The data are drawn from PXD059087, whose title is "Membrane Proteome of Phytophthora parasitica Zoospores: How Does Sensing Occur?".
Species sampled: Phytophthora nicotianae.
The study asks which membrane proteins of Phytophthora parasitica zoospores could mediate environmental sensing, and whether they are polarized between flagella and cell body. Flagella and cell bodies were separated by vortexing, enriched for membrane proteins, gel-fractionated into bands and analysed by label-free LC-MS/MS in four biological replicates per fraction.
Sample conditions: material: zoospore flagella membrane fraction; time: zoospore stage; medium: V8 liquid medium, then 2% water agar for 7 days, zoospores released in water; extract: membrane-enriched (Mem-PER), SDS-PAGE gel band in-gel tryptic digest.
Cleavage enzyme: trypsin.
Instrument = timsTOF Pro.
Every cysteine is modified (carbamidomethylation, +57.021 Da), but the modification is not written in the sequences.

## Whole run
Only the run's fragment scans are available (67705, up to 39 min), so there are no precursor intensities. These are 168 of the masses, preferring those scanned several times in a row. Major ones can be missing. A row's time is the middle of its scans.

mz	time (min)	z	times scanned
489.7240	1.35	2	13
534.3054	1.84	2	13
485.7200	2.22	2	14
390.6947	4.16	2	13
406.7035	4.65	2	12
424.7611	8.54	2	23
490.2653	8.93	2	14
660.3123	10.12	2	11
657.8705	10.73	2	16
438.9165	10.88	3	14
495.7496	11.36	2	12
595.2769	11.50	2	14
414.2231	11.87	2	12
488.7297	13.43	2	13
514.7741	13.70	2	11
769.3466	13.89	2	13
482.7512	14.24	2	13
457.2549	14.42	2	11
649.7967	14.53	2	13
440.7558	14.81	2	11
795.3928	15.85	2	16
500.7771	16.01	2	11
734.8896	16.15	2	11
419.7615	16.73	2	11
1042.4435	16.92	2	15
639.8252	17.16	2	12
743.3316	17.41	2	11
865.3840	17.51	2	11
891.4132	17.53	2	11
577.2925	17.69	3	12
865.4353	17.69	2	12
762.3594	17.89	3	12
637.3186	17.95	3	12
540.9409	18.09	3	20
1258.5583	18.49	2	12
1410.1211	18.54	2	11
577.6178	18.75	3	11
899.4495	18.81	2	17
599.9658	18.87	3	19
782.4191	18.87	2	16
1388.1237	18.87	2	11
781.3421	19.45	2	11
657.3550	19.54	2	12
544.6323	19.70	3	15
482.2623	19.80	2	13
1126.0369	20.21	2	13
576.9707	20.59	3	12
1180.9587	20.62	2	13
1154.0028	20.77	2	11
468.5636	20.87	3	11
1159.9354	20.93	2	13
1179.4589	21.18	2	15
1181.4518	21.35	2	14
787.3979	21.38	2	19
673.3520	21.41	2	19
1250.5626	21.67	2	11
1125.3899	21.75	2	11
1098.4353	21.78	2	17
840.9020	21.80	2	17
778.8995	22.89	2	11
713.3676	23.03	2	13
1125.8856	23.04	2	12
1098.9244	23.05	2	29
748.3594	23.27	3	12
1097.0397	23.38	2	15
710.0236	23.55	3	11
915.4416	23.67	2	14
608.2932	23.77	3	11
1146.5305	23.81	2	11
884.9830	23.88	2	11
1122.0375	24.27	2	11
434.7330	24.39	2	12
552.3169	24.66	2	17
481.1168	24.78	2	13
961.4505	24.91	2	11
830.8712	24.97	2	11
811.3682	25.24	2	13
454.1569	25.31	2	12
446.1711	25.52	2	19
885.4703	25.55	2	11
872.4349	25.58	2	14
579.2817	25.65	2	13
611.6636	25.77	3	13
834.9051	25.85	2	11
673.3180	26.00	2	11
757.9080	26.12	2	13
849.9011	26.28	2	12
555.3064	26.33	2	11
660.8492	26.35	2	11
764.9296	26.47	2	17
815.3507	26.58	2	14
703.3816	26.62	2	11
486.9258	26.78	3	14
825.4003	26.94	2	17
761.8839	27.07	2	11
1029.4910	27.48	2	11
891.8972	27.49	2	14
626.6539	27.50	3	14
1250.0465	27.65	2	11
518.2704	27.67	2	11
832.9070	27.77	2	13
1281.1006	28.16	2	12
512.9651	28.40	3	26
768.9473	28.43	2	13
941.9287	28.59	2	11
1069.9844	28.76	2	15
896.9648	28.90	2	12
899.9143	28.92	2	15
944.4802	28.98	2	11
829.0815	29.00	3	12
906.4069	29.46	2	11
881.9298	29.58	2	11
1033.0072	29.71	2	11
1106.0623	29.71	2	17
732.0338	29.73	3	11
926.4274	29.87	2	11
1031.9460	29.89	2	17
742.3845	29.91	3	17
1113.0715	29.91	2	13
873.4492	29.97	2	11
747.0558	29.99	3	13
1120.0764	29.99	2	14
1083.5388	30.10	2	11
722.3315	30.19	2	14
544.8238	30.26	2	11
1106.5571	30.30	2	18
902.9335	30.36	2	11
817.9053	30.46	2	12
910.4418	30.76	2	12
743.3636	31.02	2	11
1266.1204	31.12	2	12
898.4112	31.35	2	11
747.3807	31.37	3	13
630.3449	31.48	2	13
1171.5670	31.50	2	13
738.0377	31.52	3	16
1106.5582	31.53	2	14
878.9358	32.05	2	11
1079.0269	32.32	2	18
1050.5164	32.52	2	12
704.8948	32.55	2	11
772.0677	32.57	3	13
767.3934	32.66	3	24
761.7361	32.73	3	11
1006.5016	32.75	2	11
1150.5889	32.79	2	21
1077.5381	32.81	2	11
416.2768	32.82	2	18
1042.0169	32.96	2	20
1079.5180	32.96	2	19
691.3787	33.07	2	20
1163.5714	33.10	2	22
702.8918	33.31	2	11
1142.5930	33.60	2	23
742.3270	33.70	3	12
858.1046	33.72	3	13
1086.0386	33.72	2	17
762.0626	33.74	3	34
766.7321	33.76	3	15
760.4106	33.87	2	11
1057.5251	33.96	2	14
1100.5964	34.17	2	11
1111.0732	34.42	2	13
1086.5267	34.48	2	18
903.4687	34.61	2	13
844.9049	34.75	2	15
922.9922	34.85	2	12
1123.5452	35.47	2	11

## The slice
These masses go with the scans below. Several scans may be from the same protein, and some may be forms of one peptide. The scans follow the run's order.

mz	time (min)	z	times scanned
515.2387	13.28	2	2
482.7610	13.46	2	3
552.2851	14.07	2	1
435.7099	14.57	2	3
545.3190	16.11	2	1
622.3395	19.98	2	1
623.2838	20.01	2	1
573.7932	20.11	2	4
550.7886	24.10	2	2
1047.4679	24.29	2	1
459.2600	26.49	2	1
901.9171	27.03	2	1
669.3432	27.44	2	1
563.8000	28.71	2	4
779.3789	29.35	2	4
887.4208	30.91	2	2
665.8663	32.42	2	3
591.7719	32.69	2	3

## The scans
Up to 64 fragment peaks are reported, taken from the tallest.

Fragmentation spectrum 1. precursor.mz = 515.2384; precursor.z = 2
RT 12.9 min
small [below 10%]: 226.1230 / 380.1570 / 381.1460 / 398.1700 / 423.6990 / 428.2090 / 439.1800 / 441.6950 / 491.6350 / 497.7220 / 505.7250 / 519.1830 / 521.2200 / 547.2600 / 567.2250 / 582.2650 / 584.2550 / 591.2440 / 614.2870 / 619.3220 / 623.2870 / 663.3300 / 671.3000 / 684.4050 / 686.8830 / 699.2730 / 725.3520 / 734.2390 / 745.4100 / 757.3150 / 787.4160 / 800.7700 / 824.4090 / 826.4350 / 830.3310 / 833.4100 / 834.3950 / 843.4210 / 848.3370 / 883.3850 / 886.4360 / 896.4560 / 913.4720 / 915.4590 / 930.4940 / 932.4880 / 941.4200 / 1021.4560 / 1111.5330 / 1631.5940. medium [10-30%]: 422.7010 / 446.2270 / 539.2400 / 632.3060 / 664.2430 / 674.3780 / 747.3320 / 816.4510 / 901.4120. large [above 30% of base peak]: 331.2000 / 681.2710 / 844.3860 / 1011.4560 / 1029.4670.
Fragment assignments: 331.2000 (y(3)), 446.2270 (y(4)), 632.3060 (y(5)), 747.3320 (y(6)), 844.3860 (y(7)), 422.7010 (y(7) 2+), 901.4120 (y(8)), 398.1700 (b(4)), 584.2550 (b(5)), 699.2730 (b(6)), 428.2090 (y(4)-H2O), 614.2870 (y(5)-H2O), 883.3850 (y(8)-H2O), 380.1570 (b(4)-H2O), 381.1460 (b(4)-NH3), 567.2250 (b(5)-NH3), 681.2710 (b(6)-H2O), 1029.4670 (precursor)
Ranking:
  QGPDWDPSK [confident, 99%]
Protein: glucan endo-1,3-beta-D-glucosidase (L917_07628, W2LAC5)

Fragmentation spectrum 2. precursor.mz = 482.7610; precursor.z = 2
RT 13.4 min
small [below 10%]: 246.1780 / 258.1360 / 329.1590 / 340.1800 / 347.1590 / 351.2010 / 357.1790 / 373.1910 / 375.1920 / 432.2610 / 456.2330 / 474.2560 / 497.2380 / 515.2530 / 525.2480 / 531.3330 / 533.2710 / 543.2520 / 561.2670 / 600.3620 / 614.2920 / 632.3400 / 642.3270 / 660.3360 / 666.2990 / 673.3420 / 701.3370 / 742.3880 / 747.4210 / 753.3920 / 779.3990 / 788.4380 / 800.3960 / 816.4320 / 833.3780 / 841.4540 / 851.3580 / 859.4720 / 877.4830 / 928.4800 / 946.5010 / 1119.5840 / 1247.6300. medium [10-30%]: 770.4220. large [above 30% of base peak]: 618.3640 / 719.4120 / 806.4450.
Fragment assignments: 432.2610 (y(3)), 531.3330 (y(4)), 618.3640 (y(5)), 719.4120 (y(6)), 806.4450 (y(7)), 877.4830 (y(8)), 347.1590 (b(4)), 351.2010 (y(6)-H2O 2+), 788.4380 (y(7)-H2O), 859.4720 (y(8)-H2O), 515.2530 (b(6)-H2O), 701.3370 (b(7)-H2O), 800.3960 (b(8)-H2O), 373.1910 (internal-SVW), 375.1920 (internal-STSV)
Ranking:
  SASTSVWVK [confident, 99%]
Protein: EGF-like domain-containing protein (L915_02697, W2JPG4)

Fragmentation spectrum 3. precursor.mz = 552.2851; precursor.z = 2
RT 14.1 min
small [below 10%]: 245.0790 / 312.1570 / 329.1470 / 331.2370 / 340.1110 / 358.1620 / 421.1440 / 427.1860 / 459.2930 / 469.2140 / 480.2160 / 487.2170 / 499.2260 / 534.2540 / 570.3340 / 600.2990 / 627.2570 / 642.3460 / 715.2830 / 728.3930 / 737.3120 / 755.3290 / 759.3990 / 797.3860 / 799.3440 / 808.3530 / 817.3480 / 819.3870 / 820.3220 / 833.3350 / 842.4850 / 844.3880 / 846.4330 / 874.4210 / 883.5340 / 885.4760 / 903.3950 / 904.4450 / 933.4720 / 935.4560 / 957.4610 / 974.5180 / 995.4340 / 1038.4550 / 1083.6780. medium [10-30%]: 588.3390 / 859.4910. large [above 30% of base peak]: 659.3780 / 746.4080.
Fragment assignments: 331.2370 (y(3)), 459.2930 (y(4)), 588.3390 (y(5)), 659.3780 (y(6)), 746.4080 (y(7)), 859.4910 (y(8)), 974.5180 (y(9)), 245.0790 (b(2)), 358.1620 (b(3)), 844.3880 (b(8)), 957.4610 (b(9)), 570.3340 (y(5)-H2O), 642.3460 (y(6)-NH3), 728.3930 (y(7)-H2O), 427.1860 (b(4)-H2O), 627.2570 (b(6)-H2O), 755.3290 (b(7)-H2O), 329.1470 (internal-AEQ)
Ranking:
  EDISAEQAIK [confident, 99%]
Protein: glucan endo-1,3-beta-D-glucosidase (L917_07628, W2LAC5)

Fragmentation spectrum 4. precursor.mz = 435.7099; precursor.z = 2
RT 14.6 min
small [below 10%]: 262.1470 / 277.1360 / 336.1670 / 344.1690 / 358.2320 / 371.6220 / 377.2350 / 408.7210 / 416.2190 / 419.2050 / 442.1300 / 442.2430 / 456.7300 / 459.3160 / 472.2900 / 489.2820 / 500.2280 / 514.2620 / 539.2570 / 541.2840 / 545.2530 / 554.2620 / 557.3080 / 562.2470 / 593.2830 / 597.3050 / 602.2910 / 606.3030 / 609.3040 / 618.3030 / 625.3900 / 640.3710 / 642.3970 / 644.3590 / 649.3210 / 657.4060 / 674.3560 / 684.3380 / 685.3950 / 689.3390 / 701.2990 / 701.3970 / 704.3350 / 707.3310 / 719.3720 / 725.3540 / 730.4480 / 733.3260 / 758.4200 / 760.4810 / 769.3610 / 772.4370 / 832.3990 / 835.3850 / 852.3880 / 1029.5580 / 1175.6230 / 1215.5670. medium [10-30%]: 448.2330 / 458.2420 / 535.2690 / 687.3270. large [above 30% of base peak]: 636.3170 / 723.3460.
Fragment assignments: 262.1470 (y(2)), 448.2330 (y(3)), 535.2690 (y(4)), 636.3170 (y(5)), 723.3460 (y(6)), 618.3030 (y(5)-H2O)
Ranking:
  FSTSWSR [confident, 99%]
Protein: Glycoside hydrolase (L914_09196, W2NB76)

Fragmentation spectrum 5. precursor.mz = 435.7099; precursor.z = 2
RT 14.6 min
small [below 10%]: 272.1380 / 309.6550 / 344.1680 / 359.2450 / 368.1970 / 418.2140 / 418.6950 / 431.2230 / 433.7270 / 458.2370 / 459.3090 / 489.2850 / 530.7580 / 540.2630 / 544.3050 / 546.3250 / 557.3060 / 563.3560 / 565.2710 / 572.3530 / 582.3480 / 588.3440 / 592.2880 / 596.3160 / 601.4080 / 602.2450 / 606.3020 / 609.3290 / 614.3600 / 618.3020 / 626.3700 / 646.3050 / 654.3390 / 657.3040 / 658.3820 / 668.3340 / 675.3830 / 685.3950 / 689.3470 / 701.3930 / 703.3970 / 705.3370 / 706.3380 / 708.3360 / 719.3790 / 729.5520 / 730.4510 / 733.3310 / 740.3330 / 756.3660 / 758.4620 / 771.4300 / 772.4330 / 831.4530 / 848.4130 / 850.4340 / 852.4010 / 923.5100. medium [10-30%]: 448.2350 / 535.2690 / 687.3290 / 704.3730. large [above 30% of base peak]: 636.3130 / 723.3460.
The same precursor as scan 4 and at about the same time. Recurring here: that scan's y(3), y(4), y(5) and y(6).
Fragment assignments: 448.2350 (y(3)), 535.2690 (y(4)), 636.3130 (y(5)), 723.3460 (y(6)), 618.3020 (y(5)-H2O), 309.6550 (y(5)-H2O 2+), 705.3370 (y(6)-H2O)
Ranking:
  FSTSWSR [confident, 98%]
Protein: Glycoside hydrolase (L914_09196, W2NB76)

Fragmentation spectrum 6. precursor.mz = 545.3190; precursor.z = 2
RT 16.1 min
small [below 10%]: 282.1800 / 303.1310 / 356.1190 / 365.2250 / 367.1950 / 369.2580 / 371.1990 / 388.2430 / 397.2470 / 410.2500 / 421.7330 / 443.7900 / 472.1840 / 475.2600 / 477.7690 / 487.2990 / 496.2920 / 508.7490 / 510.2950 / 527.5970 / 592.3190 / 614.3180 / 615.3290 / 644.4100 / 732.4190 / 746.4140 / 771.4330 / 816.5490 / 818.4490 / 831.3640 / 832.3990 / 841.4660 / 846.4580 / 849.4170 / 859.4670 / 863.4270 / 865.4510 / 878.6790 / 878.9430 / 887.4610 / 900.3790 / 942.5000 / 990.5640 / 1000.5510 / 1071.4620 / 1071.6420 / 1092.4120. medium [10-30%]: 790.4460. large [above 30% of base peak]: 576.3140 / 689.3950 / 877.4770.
Fragment assignments: 475.2600 (y(4)), 576.3140 (y(5)), 689.3950 (y(6)), 790.4460 (y(7)), 877.4770 (y(8)), 990.5640 (y(9)), 859.4670 (y(8)-H2O), 282.1800 (b(3)-H2O), 303.1310 (internal-TSN)
Ranking:
  VLSTITSNVR [confident, 99%]
Protein: glucan endo-1,3-beta-D-glucosidase (L917_07628, W2LAC5)

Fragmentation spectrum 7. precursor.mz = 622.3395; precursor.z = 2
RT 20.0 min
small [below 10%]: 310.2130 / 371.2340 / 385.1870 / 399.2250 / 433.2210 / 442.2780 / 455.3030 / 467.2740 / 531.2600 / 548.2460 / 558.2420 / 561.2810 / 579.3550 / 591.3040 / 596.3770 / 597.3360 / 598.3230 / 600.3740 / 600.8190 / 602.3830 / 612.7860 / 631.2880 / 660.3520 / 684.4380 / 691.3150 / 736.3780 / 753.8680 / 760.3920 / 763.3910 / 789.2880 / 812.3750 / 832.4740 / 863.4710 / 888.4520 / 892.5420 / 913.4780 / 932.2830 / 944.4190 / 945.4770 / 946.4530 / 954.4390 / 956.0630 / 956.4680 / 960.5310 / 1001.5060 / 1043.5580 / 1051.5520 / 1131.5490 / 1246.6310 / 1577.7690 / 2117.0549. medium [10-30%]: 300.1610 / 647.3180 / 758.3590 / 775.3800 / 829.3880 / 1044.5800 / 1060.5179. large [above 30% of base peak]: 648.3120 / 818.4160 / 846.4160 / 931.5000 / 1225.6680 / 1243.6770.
Fragment assignments: -
Ranking: unidentified

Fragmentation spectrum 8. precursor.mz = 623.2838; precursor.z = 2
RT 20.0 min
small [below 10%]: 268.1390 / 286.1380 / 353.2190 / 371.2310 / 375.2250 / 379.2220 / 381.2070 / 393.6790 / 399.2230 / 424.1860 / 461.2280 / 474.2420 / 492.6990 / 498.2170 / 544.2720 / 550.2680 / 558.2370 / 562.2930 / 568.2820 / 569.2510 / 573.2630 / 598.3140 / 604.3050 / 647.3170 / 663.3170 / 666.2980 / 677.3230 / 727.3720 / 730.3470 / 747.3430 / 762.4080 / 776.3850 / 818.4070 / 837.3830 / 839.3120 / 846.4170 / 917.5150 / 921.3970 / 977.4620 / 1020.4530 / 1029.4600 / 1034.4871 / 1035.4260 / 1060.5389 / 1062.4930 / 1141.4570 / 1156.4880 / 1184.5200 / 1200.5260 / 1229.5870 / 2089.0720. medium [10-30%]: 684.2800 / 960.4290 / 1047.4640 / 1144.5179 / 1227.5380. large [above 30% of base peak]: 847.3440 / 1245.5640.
Fragment assignments: 498.2170 (y(3)), 569.2510 (y(4)), 684.2800 (y(5)), 847.3440 (y(6)), 960.4290 (y(7)), 1047.4640 (y(8)), 1144.5179 (y(9)), 286.1380 (b(3)), 399.2230 (b(4)), 562.2930 (b(5)), 677.3230 (b(6)), 1029.4600 (y(8)-H2O), 381.2070 (b(4)-H2O), 544.2720 (b(5)-H2O), 730.3470 (b(7)-H2O), 371.2310 (a(4)), 1245.5640 (precursor)
Ranking:
  TPSIYDAYCR [confident, 99%]
Protein: Glycoside hydrolase (L914_09196, W2NB76)

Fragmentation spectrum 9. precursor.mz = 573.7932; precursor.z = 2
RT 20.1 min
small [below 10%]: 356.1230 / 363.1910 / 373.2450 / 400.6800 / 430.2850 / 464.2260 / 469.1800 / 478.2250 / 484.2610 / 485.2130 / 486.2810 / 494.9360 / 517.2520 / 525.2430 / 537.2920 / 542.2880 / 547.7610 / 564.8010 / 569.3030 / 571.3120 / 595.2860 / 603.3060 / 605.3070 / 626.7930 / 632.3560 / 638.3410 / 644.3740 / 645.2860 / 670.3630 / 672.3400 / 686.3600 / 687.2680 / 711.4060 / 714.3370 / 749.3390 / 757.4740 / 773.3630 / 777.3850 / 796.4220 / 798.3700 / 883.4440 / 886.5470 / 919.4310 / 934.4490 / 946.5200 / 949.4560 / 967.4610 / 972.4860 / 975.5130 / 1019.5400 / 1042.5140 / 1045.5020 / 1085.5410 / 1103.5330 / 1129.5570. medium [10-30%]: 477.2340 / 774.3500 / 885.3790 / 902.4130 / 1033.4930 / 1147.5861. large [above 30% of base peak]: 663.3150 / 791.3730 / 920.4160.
Fragment assignments: 363.1910 (y(3)), 477.2340 (y(5)), 663.3150 (y(6)), 791.3730 (y(7)), 920.4160 (y(8)), 1033.4930 (y(9)), 517.2520 (y(9) 2+), 670.3630 (b(5)), 773.3630 (y(7)-H2O), 774.3500 (y(7)-NH3), 902.4130 (y(8)-H2O)
Ranking:
  LLEQWGGTDK [confident, 99%]
Protein: Linear gramicidin synthase subunit D (AM587_10004587, A0A0W8C488)

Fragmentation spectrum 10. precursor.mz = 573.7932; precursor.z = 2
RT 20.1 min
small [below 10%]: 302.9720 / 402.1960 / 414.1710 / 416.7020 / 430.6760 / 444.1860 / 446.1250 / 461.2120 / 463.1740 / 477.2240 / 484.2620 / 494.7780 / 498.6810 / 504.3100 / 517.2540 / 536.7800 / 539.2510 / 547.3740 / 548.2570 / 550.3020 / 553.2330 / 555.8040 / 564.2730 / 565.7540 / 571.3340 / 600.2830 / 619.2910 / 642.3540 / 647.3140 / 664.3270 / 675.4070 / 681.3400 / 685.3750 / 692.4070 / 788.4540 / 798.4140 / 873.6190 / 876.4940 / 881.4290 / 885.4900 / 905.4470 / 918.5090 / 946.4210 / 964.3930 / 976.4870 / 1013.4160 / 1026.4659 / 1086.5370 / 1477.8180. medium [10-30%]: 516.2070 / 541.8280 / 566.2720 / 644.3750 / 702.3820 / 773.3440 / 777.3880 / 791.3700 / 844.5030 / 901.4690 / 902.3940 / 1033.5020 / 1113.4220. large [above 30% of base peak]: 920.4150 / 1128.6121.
Same precursor as scan 9 and at about the same time. Recurring here: that scan's y(7), y(8), y(9) and y(9) 2+.
Fragment assignments: 791.3700 (y(7)), 920.4150 (y(8)), 1033.5020 (y(9)), 517.2540 (y(9) 2+), 402.1960 (y(4)-H2O), 902.3940 (y(8)-H2O)
Ranking:
  LLEQWGGTDK [fairly confident, 90%]
Protein: Linear gramicidin synthase subunit D (AM587_10004587, A0A0W8C488)

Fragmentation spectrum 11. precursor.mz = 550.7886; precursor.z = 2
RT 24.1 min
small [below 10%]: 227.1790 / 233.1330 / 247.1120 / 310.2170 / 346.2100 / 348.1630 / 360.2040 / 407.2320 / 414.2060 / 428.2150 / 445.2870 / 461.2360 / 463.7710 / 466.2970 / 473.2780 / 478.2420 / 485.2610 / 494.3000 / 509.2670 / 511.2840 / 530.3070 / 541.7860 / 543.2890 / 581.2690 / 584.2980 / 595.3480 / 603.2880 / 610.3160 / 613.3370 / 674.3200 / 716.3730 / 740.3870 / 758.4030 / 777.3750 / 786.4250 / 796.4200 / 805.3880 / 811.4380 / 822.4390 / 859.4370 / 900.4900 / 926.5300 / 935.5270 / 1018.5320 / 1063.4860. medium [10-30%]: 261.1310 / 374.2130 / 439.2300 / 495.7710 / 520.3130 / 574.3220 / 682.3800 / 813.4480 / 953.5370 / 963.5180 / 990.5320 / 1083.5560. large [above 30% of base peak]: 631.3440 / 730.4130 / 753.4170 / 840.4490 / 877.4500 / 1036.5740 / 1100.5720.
Fragment assignments: 494.3000 (y(4)), 595.3480 (y(5)), 682.3800 (y(6)), 753.4170 (y(7)), 840.4490 (y(8)), 953.5370 (y(9)), 261.1310 (b(2)), 348.1630 (b(3)), 822.4390 (y(8)-H2O), 935.5270 (y(9)-H2O), 233.1330 (a(2)), 541.7860 (precursor-H2O 2+), 1100.5720 (precursor)
Ranking:
  M[Oxidation]LSASTFSLK [confident, 99%]
Protein: EGF-like domain-containing protein (L915_02697, W2JPG4)

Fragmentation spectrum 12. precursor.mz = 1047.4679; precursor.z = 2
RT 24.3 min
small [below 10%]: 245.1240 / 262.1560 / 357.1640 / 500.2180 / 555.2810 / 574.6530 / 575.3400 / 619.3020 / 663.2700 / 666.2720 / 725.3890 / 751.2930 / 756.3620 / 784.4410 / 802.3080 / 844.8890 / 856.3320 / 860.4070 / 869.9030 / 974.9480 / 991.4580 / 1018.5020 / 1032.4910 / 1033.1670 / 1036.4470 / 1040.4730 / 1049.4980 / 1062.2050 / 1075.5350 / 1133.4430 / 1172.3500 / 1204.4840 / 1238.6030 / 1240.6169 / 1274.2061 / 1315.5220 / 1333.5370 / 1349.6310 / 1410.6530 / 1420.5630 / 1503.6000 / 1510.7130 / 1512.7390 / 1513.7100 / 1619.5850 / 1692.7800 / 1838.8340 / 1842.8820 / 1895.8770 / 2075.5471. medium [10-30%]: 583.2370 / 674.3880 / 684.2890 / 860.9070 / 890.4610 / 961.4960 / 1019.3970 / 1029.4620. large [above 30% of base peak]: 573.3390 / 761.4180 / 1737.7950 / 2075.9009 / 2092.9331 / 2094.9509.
Fragment assignments: 262.1560 (y(2)), 573.3390 (y(5)), 674.3880 (y(6)), 761.4180 (y(7)), 890.4610 (y(8)), 961.4960 (y(9)), 1075.5350 (y(10)), 1238.6030 (y(11)), 1410.6530 (y(13)), 756.3620 (y(14) 2+), 1737.7950 (y(16)), 1838.8340 (y(17)), 1895.8770 (y(18)), 583.2370 (b(6)), 684.2890 (b(7)), 856.3320 (b(9)), 1019.3970 (b(10)), 1133.4430 (b(11)), 1204.4840 (b(12)), 1333.5370 (b(13)), 1420.5630 (b(14)), 245.1240 (y(2)-NH3), 860.4070 (y(16)-H2O 2+), 666.2720 (b(7)-H2O), 1315.5220 (b(13)-H2O), 1503.6000 (b(15)-H2O)
Ranking:
  [Gln->pyro-Glu]-QSGTPETGDYNAESTPTLSR [confident, 99%]
Protein: EGF-like domain-containing protein (L915_02697, W2JPG4)

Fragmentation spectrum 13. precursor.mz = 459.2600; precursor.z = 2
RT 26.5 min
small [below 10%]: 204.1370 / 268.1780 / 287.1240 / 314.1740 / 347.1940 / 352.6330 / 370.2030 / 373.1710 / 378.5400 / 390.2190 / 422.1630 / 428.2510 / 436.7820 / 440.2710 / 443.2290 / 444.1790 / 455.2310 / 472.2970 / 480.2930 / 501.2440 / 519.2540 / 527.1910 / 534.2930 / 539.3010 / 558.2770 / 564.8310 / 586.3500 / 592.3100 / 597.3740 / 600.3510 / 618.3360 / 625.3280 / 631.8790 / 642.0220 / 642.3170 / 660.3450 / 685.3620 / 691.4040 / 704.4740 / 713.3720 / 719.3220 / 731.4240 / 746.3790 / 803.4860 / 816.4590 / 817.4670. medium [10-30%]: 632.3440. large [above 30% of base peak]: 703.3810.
Fragment assignments: 204.1370 (y(2)), 390.2190 (y(3)), 519.2540 (y(4)), 632.3440 (y(5)), 703.3810 (y(6)), 816.4590 (y(7)), 501.2440 (y(4)-H2O), 685.3620 (y(6)-H2O), 314.1740 (internal-ALE)
Ranking:
  TLALEWGK [confident, 99%]
Protein: Linear gramicidin synthase subunit D (AM587_10004587, A0A0W8C488)

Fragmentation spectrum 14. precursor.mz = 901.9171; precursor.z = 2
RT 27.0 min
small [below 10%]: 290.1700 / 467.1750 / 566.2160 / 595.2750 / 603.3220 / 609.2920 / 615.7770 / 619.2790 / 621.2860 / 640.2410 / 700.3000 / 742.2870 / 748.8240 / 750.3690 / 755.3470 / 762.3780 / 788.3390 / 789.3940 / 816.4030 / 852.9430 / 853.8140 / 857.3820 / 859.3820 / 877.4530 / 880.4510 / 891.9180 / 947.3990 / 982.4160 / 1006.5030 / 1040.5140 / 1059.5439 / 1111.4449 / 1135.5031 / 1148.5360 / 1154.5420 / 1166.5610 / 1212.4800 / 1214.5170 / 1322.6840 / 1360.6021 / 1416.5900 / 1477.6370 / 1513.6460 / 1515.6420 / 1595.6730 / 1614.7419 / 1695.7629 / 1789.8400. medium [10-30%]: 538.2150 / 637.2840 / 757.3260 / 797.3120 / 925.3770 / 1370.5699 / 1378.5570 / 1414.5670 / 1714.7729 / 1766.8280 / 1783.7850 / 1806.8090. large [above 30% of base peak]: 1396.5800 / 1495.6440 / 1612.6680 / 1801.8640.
Fragment assignments: -
Ranking: not identified

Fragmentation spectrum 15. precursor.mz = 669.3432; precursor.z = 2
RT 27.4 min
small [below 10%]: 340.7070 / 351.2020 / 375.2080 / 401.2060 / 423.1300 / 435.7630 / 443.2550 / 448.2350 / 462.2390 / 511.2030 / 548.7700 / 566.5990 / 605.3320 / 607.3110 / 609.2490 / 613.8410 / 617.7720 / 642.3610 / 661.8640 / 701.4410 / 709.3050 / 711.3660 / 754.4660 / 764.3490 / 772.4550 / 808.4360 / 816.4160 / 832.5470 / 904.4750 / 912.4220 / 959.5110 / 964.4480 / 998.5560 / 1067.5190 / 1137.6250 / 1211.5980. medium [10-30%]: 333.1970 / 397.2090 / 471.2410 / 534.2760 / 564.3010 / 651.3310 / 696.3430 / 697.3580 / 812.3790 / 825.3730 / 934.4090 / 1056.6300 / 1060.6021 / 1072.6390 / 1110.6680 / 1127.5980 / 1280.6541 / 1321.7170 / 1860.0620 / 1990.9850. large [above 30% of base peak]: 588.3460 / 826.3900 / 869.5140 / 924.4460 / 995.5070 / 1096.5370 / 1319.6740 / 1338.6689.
Fragment assignments: 333.1970 (y(2)), 462.2390 (y(3)), 696.3430 (y(5)), 825.3730 (y(6)), 924.4460 (y(7)), 995.5070 (y(8)), 1096.5370 (y(9)), 548.7700 (y(9) 2+), 642.3610 (b(6)), 397.2090 (b(4)-NH3)
Ranking:
  QLTAVEYAEWK [confident, 99%]
Protein: Linear gramicidin synthase subunit D (AM587_10004587, A0A0W8C488)

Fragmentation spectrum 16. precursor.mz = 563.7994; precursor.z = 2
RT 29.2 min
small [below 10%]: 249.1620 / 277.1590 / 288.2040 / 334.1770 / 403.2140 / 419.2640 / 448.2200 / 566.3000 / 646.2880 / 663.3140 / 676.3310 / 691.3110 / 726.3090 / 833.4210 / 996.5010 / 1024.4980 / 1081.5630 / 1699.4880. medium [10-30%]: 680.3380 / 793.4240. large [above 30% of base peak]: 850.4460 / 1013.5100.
Fragment assignments: 288.2040 (y(2)), 566.3000 (y(4)), 680.3380 (y(5)), 793.4240 (y(6)), 850.4460 (y(7)), 1013.5100 (y(8)), 277.1590 (b(2)), 334.1770 (b(3)), 663.3140 (y(5)-NH3), 833.4210 (y(7)-NH3), 249.1620 (a(2)), 448.2200 (internal-YGLN)
Ranking:
  LYGLNYDLR [confident, 99%]
Protein: glucan endo-1,3-beta-D-glucosidase (L917_07628, W2LAC5)

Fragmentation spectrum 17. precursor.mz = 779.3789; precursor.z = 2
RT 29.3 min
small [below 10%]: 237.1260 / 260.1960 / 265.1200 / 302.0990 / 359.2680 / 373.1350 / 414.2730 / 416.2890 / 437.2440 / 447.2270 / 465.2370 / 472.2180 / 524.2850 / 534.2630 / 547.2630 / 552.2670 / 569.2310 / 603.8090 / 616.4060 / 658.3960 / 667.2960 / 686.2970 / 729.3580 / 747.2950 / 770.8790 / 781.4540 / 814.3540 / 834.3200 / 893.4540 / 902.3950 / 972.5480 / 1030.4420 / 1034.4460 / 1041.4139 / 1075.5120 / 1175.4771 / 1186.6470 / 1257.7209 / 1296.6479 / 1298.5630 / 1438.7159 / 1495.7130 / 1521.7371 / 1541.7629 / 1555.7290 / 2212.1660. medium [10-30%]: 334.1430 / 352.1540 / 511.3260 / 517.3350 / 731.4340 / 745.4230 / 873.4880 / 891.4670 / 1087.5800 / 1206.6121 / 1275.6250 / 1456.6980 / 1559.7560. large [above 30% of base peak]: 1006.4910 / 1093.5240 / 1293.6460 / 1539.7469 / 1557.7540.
Fragment assignments: 260.1960 (y(2)), 359.2680 (y(3)), 416.2890 (y(4)), 517.3350 (y(5)), 616.4060 (y(6)), 731.4340 (y(7)), 891.4670 (y(8)), 1006.4910 (y(9)), 1093.5240 (y(10)), 547.2630 (y(10) 2+), 1206.6121 (y(11)), 603.8090 (y(11) 2+), 1293.6460 (y(12)), 1456.6980 (y(13)), 265.1200 (b(2)), 352.1540 (b(3)), 465.2370 (b(4)), 552.2670 (b(5)), 667.2960 (b(6)), 1041.4139 (b(9)), 1298.5630 (b(12)), 1075.5120 (y(10)-H2O), 1275.6250 (y(12)-H2O), 334.1430 (b(3)-H2O), 447.2270 (b(4)-H2O), 534.2630 (b(5)-H2O), 237.1260 (a(2)), 437.2440 (a(4)), 1557.7540 (precursor)
Ranking:
  TYSLSDCDVTGVLK [confident, 99%]
Protein: glucan endo-1,3-beta-D-glucosidase (L917_07628, W2LAC5)
Likely co-fragmented peptide: DADAVDVQSFPPVAK, 2+, precursor 779.89. Ions: 302.0990 (b(3)), 373.1350 (b(4)), 414.2730 (y(4)), 511.3260 (y(5)), 658.3960 (y(6)), 745.4230 (y(7)), 873.4880 (y(8)), 1087.5800 (y(10)), 1186.6470 (y(11))

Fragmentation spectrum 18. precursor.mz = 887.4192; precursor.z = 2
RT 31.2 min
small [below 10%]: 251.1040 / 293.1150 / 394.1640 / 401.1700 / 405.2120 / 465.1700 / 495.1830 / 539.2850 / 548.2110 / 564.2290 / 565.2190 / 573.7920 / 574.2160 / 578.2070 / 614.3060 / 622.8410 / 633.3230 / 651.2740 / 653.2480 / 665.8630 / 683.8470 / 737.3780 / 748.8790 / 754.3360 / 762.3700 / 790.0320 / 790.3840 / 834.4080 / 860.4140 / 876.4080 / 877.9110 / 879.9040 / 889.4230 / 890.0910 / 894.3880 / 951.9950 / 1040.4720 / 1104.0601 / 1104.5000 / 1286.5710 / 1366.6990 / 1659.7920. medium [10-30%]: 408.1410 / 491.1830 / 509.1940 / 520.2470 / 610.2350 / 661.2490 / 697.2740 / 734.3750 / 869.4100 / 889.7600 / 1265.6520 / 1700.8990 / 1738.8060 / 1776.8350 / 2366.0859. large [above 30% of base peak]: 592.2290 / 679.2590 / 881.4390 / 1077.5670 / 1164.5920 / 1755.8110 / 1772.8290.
Fragment assignments: -
Ranking: unknown

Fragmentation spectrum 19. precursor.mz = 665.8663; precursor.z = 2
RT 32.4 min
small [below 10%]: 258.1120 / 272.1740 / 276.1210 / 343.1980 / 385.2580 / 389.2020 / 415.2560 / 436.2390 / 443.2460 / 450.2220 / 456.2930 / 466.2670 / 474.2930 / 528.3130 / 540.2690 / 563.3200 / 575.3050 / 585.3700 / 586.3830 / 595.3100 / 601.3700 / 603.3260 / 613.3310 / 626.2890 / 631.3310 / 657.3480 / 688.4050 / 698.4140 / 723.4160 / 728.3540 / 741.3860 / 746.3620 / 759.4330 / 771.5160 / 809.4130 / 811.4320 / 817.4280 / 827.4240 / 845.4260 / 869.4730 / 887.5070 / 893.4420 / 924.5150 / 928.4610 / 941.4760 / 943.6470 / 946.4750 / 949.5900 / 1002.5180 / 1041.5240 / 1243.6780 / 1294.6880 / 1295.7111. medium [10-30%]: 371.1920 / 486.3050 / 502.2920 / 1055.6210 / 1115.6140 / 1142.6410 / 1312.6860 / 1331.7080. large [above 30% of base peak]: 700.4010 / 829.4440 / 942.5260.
Fragment assignments: 272.1740 (y(2)), 385.2580 (y(3)), 486.3050 (y(4)), 585.3700 (y(5)), 700.4010 (y(6)), 829.4440 (y(7)), 942.5260 (y(8)), 1055.6210 (y(9)), 528.3130 (y(9) 2+), 1142.6410 (y(10)), 1243.6780 (y(11)), 276.1210 (b(3)), 389.2020 (b(4)), 502.2920 (b(5)), 631.3310 (b(6)), 746.3620 (b(7)), 845.4260 (b(8)), 946.4750 (b(9)), 811.4320 (y(7)-H2O), 924.5150 (y(8)-H2O), 563.3200 (y(10)-NH3 2+), 258.1120 (b(3)-H2O), 371.1920 (b(4)-H2O), 613.3310 (b(6)-H2O), 728.3540 (b(7)-H2O), 827.4240 (b(8)-H2O), 928.4610 (b(9)-H2O), 474.2930 (a(5)), 817.4280 (a(8)), 657.3480 (precursor-NH3 2+), 415.2560 (internal-TSLL)
Ranking:
  STSLLEDVTLPR [confident, 99%]
Protein: EGF-like domain-containing protein (L915_02697, W2JPG4)

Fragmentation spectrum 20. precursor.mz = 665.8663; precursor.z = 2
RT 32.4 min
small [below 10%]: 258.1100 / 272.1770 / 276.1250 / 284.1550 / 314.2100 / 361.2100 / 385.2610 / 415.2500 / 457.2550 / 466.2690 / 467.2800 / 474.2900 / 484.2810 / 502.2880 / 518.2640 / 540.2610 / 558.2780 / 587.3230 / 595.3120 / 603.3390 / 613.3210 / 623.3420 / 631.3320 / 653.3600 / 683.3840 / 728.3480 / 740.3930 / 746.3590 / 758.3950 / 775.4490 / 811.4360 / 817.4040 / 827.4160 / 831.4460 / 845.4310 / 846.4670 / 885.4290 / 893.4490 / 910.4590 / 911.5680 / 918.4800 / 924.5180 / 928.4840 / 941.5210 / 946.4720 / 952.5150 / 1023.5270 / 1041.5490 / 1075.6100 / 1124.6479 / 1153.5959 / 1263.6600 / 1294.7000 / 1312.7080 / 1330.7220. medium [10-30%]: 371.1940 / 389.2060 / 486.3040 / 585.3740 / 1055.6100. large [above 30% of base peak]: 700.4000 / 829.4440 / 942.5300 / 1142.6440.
The same precursor as scan 19 and at about the same time. The peaks in common include scan 19's y(3), y(4), y(5), y(6), y(7), y(8), y(9) and y(10).
Fragment assignments: 385.2610 (y(3)), 486.3040 (y(4)), 585.3740 (y(5)), 700.4000 (y(6)), 829.4440 (y(7)), 942.5300 (y(8)), 1055.6100 (y(9)), 1142.6440 (y(10)), 389.2060 (b(4)), 502.2880 (b(5)), 631.3320 (b(6)), 746.3590 (b(7)), 845.4310 (b(8)), 946.4720 (b(9)), 811.4360 (y(7)-H2O), 924.5180 (y(8)-H2O), 258.1100 (b(3)-H2O), 371.1940 (b(4)-H2O), 484.2810 (b(5)-H2O), 613.3210 (b(6)-H2O), 728.3480 (b(7)-H2O), 827.4160 (b(8)-H2O), 1041.5490 (b(10)-H2O), 361.2100 (a(4)), 474.2900 (a(5)), 603.3390 (a(6)), 918.4800 (a(9)), 1330.7220 (precursor), 314.2100 (internal-SLL)
Ranking:
  STSLLEDVTLPR [confident, 99%]
Protein: EGF-like domain-containing protein (L915_02697, W2JPG4)

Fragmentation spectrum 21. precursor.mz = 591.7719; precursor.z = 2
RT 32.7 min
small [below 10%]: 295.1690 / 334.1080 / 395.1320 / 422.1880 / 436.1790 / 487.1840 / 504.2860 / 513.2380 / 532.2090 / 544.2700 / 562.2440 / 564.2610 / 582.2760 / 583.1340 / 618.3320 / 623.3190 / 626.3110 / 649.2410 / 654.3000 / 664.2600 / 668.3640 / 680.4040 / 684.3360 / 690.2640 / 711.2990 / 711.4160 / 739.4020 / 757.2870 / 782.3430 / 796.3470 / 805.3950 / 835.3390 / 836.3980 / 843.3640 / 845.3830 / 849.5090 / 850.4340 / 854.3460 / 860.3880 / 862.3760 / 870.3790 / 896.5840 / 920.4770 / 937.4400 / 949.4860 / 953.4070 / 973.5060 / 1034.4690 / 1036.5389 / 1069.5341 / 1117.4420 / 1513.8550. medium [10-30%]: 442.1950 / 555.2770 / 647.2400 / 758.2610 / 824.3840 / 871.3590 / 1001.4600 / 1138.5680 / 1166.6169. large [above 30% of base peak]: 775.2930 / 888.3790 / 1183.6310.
Fragment assignments: 295.1690 (y(2)), 920.4770 (y(8)), 334.1080 (b(3)), 532.2090 (b(5)), 647.2400 (b(6)), 775.2930 (b(7)), 888.3790 (b(8)), 1001.4600 (b(9)), 711.2990 (b(7)-CH4SO), 757.2870 (b(7)-H2O), 758.2610 (b(7)-NH3), 824.3840 (b(8)-CH4SO), 870.3790 (b(8)-H2O), 871.3590 (b(8)-NH3), 860.3880 (a(8)), 442.1950 (internal-PTDQ), 555.2770 (internal-PTDQL), 668.3640 (internal-PTDQLL)
Ranking:
  DM[Oxidation]APTDQLLY [confident, 99%]
Protein: EGF-like domain-containing protein (L915_02697, W2JPG4)

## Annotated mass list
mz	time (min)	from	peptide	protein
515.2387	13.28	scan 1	QGPDWDPSK	glucan endo-1,3-beta-D-glucosidase (W2LAC5)
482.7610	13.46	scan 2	SASTSVWVK	EGF-like domain-containing protein (W2JPG4)
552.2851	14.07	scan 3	EDISAEQAIK	glucan endo-1,3-beta-D-glucosidase (W2LAC5)
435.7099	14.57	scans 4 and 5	FSTSWSR	Glycoside hydrolase (W2NB76)
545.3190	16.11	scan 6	VLSTITSNVR	glucan endo-1,3-beta-D-glucosidase (W2LAC5)
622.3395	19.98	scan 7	no label	-
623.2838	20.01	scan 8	TPSIYDAYCR	Glycoside hydrolase (W2NB76)
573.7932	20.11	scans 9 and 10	LLEQWGGTDK	Linear gramicidin synthase subunit D (A0A0W8C488)
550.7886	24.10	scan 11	M[Oxidation]LSASTFSLK	EGF-like domain-containing protein (W2JPG4)
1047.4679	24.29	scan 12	[Gln->pyro-Glu]-QSGTPETGDYNAESTPTLSR	EGF-like domain-containing protein (W2JPG4)
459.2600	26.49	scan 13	TLALEWGK	Linear gramicidin synthase subunit D (A0A0W8C488)
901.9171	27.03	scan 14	no label	-
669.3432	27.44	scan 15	QLTAVEYAEWK	Linear gramicidin synthase subunit D (A0A0W8C488)
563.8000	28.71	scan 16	LYGLNYDLR	glucan endo-1,3-beta-D-glucosidase (W2LAC5)
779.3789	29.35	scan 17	TYSLSDCDVTGVLK	glucan endo-1,3-beta-D-glucosidase (W2LAC5)
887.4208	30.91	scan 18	no label	-
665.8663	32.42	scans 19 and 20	STSLLEDVTLPR	EGF-like domain-containing protein (W2JPG4)
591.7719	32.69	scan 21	DM[Oxidation]APTDQLLY	EGF-like domain-containing protein (W2JPG4)

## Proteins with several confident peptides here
- Scans 1, 3, 6, 16 and 17: 5 peptides of glucan endo-1,3-beta-D-glucosidase (L917_07628, W2LAC5). These scans cover residues 26-43, 56-79 and 134-143 of its 394 residues.
- Scans 2, 11, 12, 19, 20 and 21: 5 peptides of EGF-like domain-containing protein (L915_02697, W2JPG4). These scans cover residues 132-143, 151-160, 261-269, 387-406 and 409-418 of its 578 residues.
- Scans 4, 5 and 8: 2 peptides of Glycoside hydrolase (L914_09196, W2NB76). These scans cover residues 54-63 and 98-104 of its 573 residues.
- Scans 9, 10, 13 and 15: 3 peptides of Linear gramicidin synthase subunit D (AM587_10004587, A0A0W8C488). These scans cover residues 32-39, 148-157 and 1234-1244 of its 1311 residues.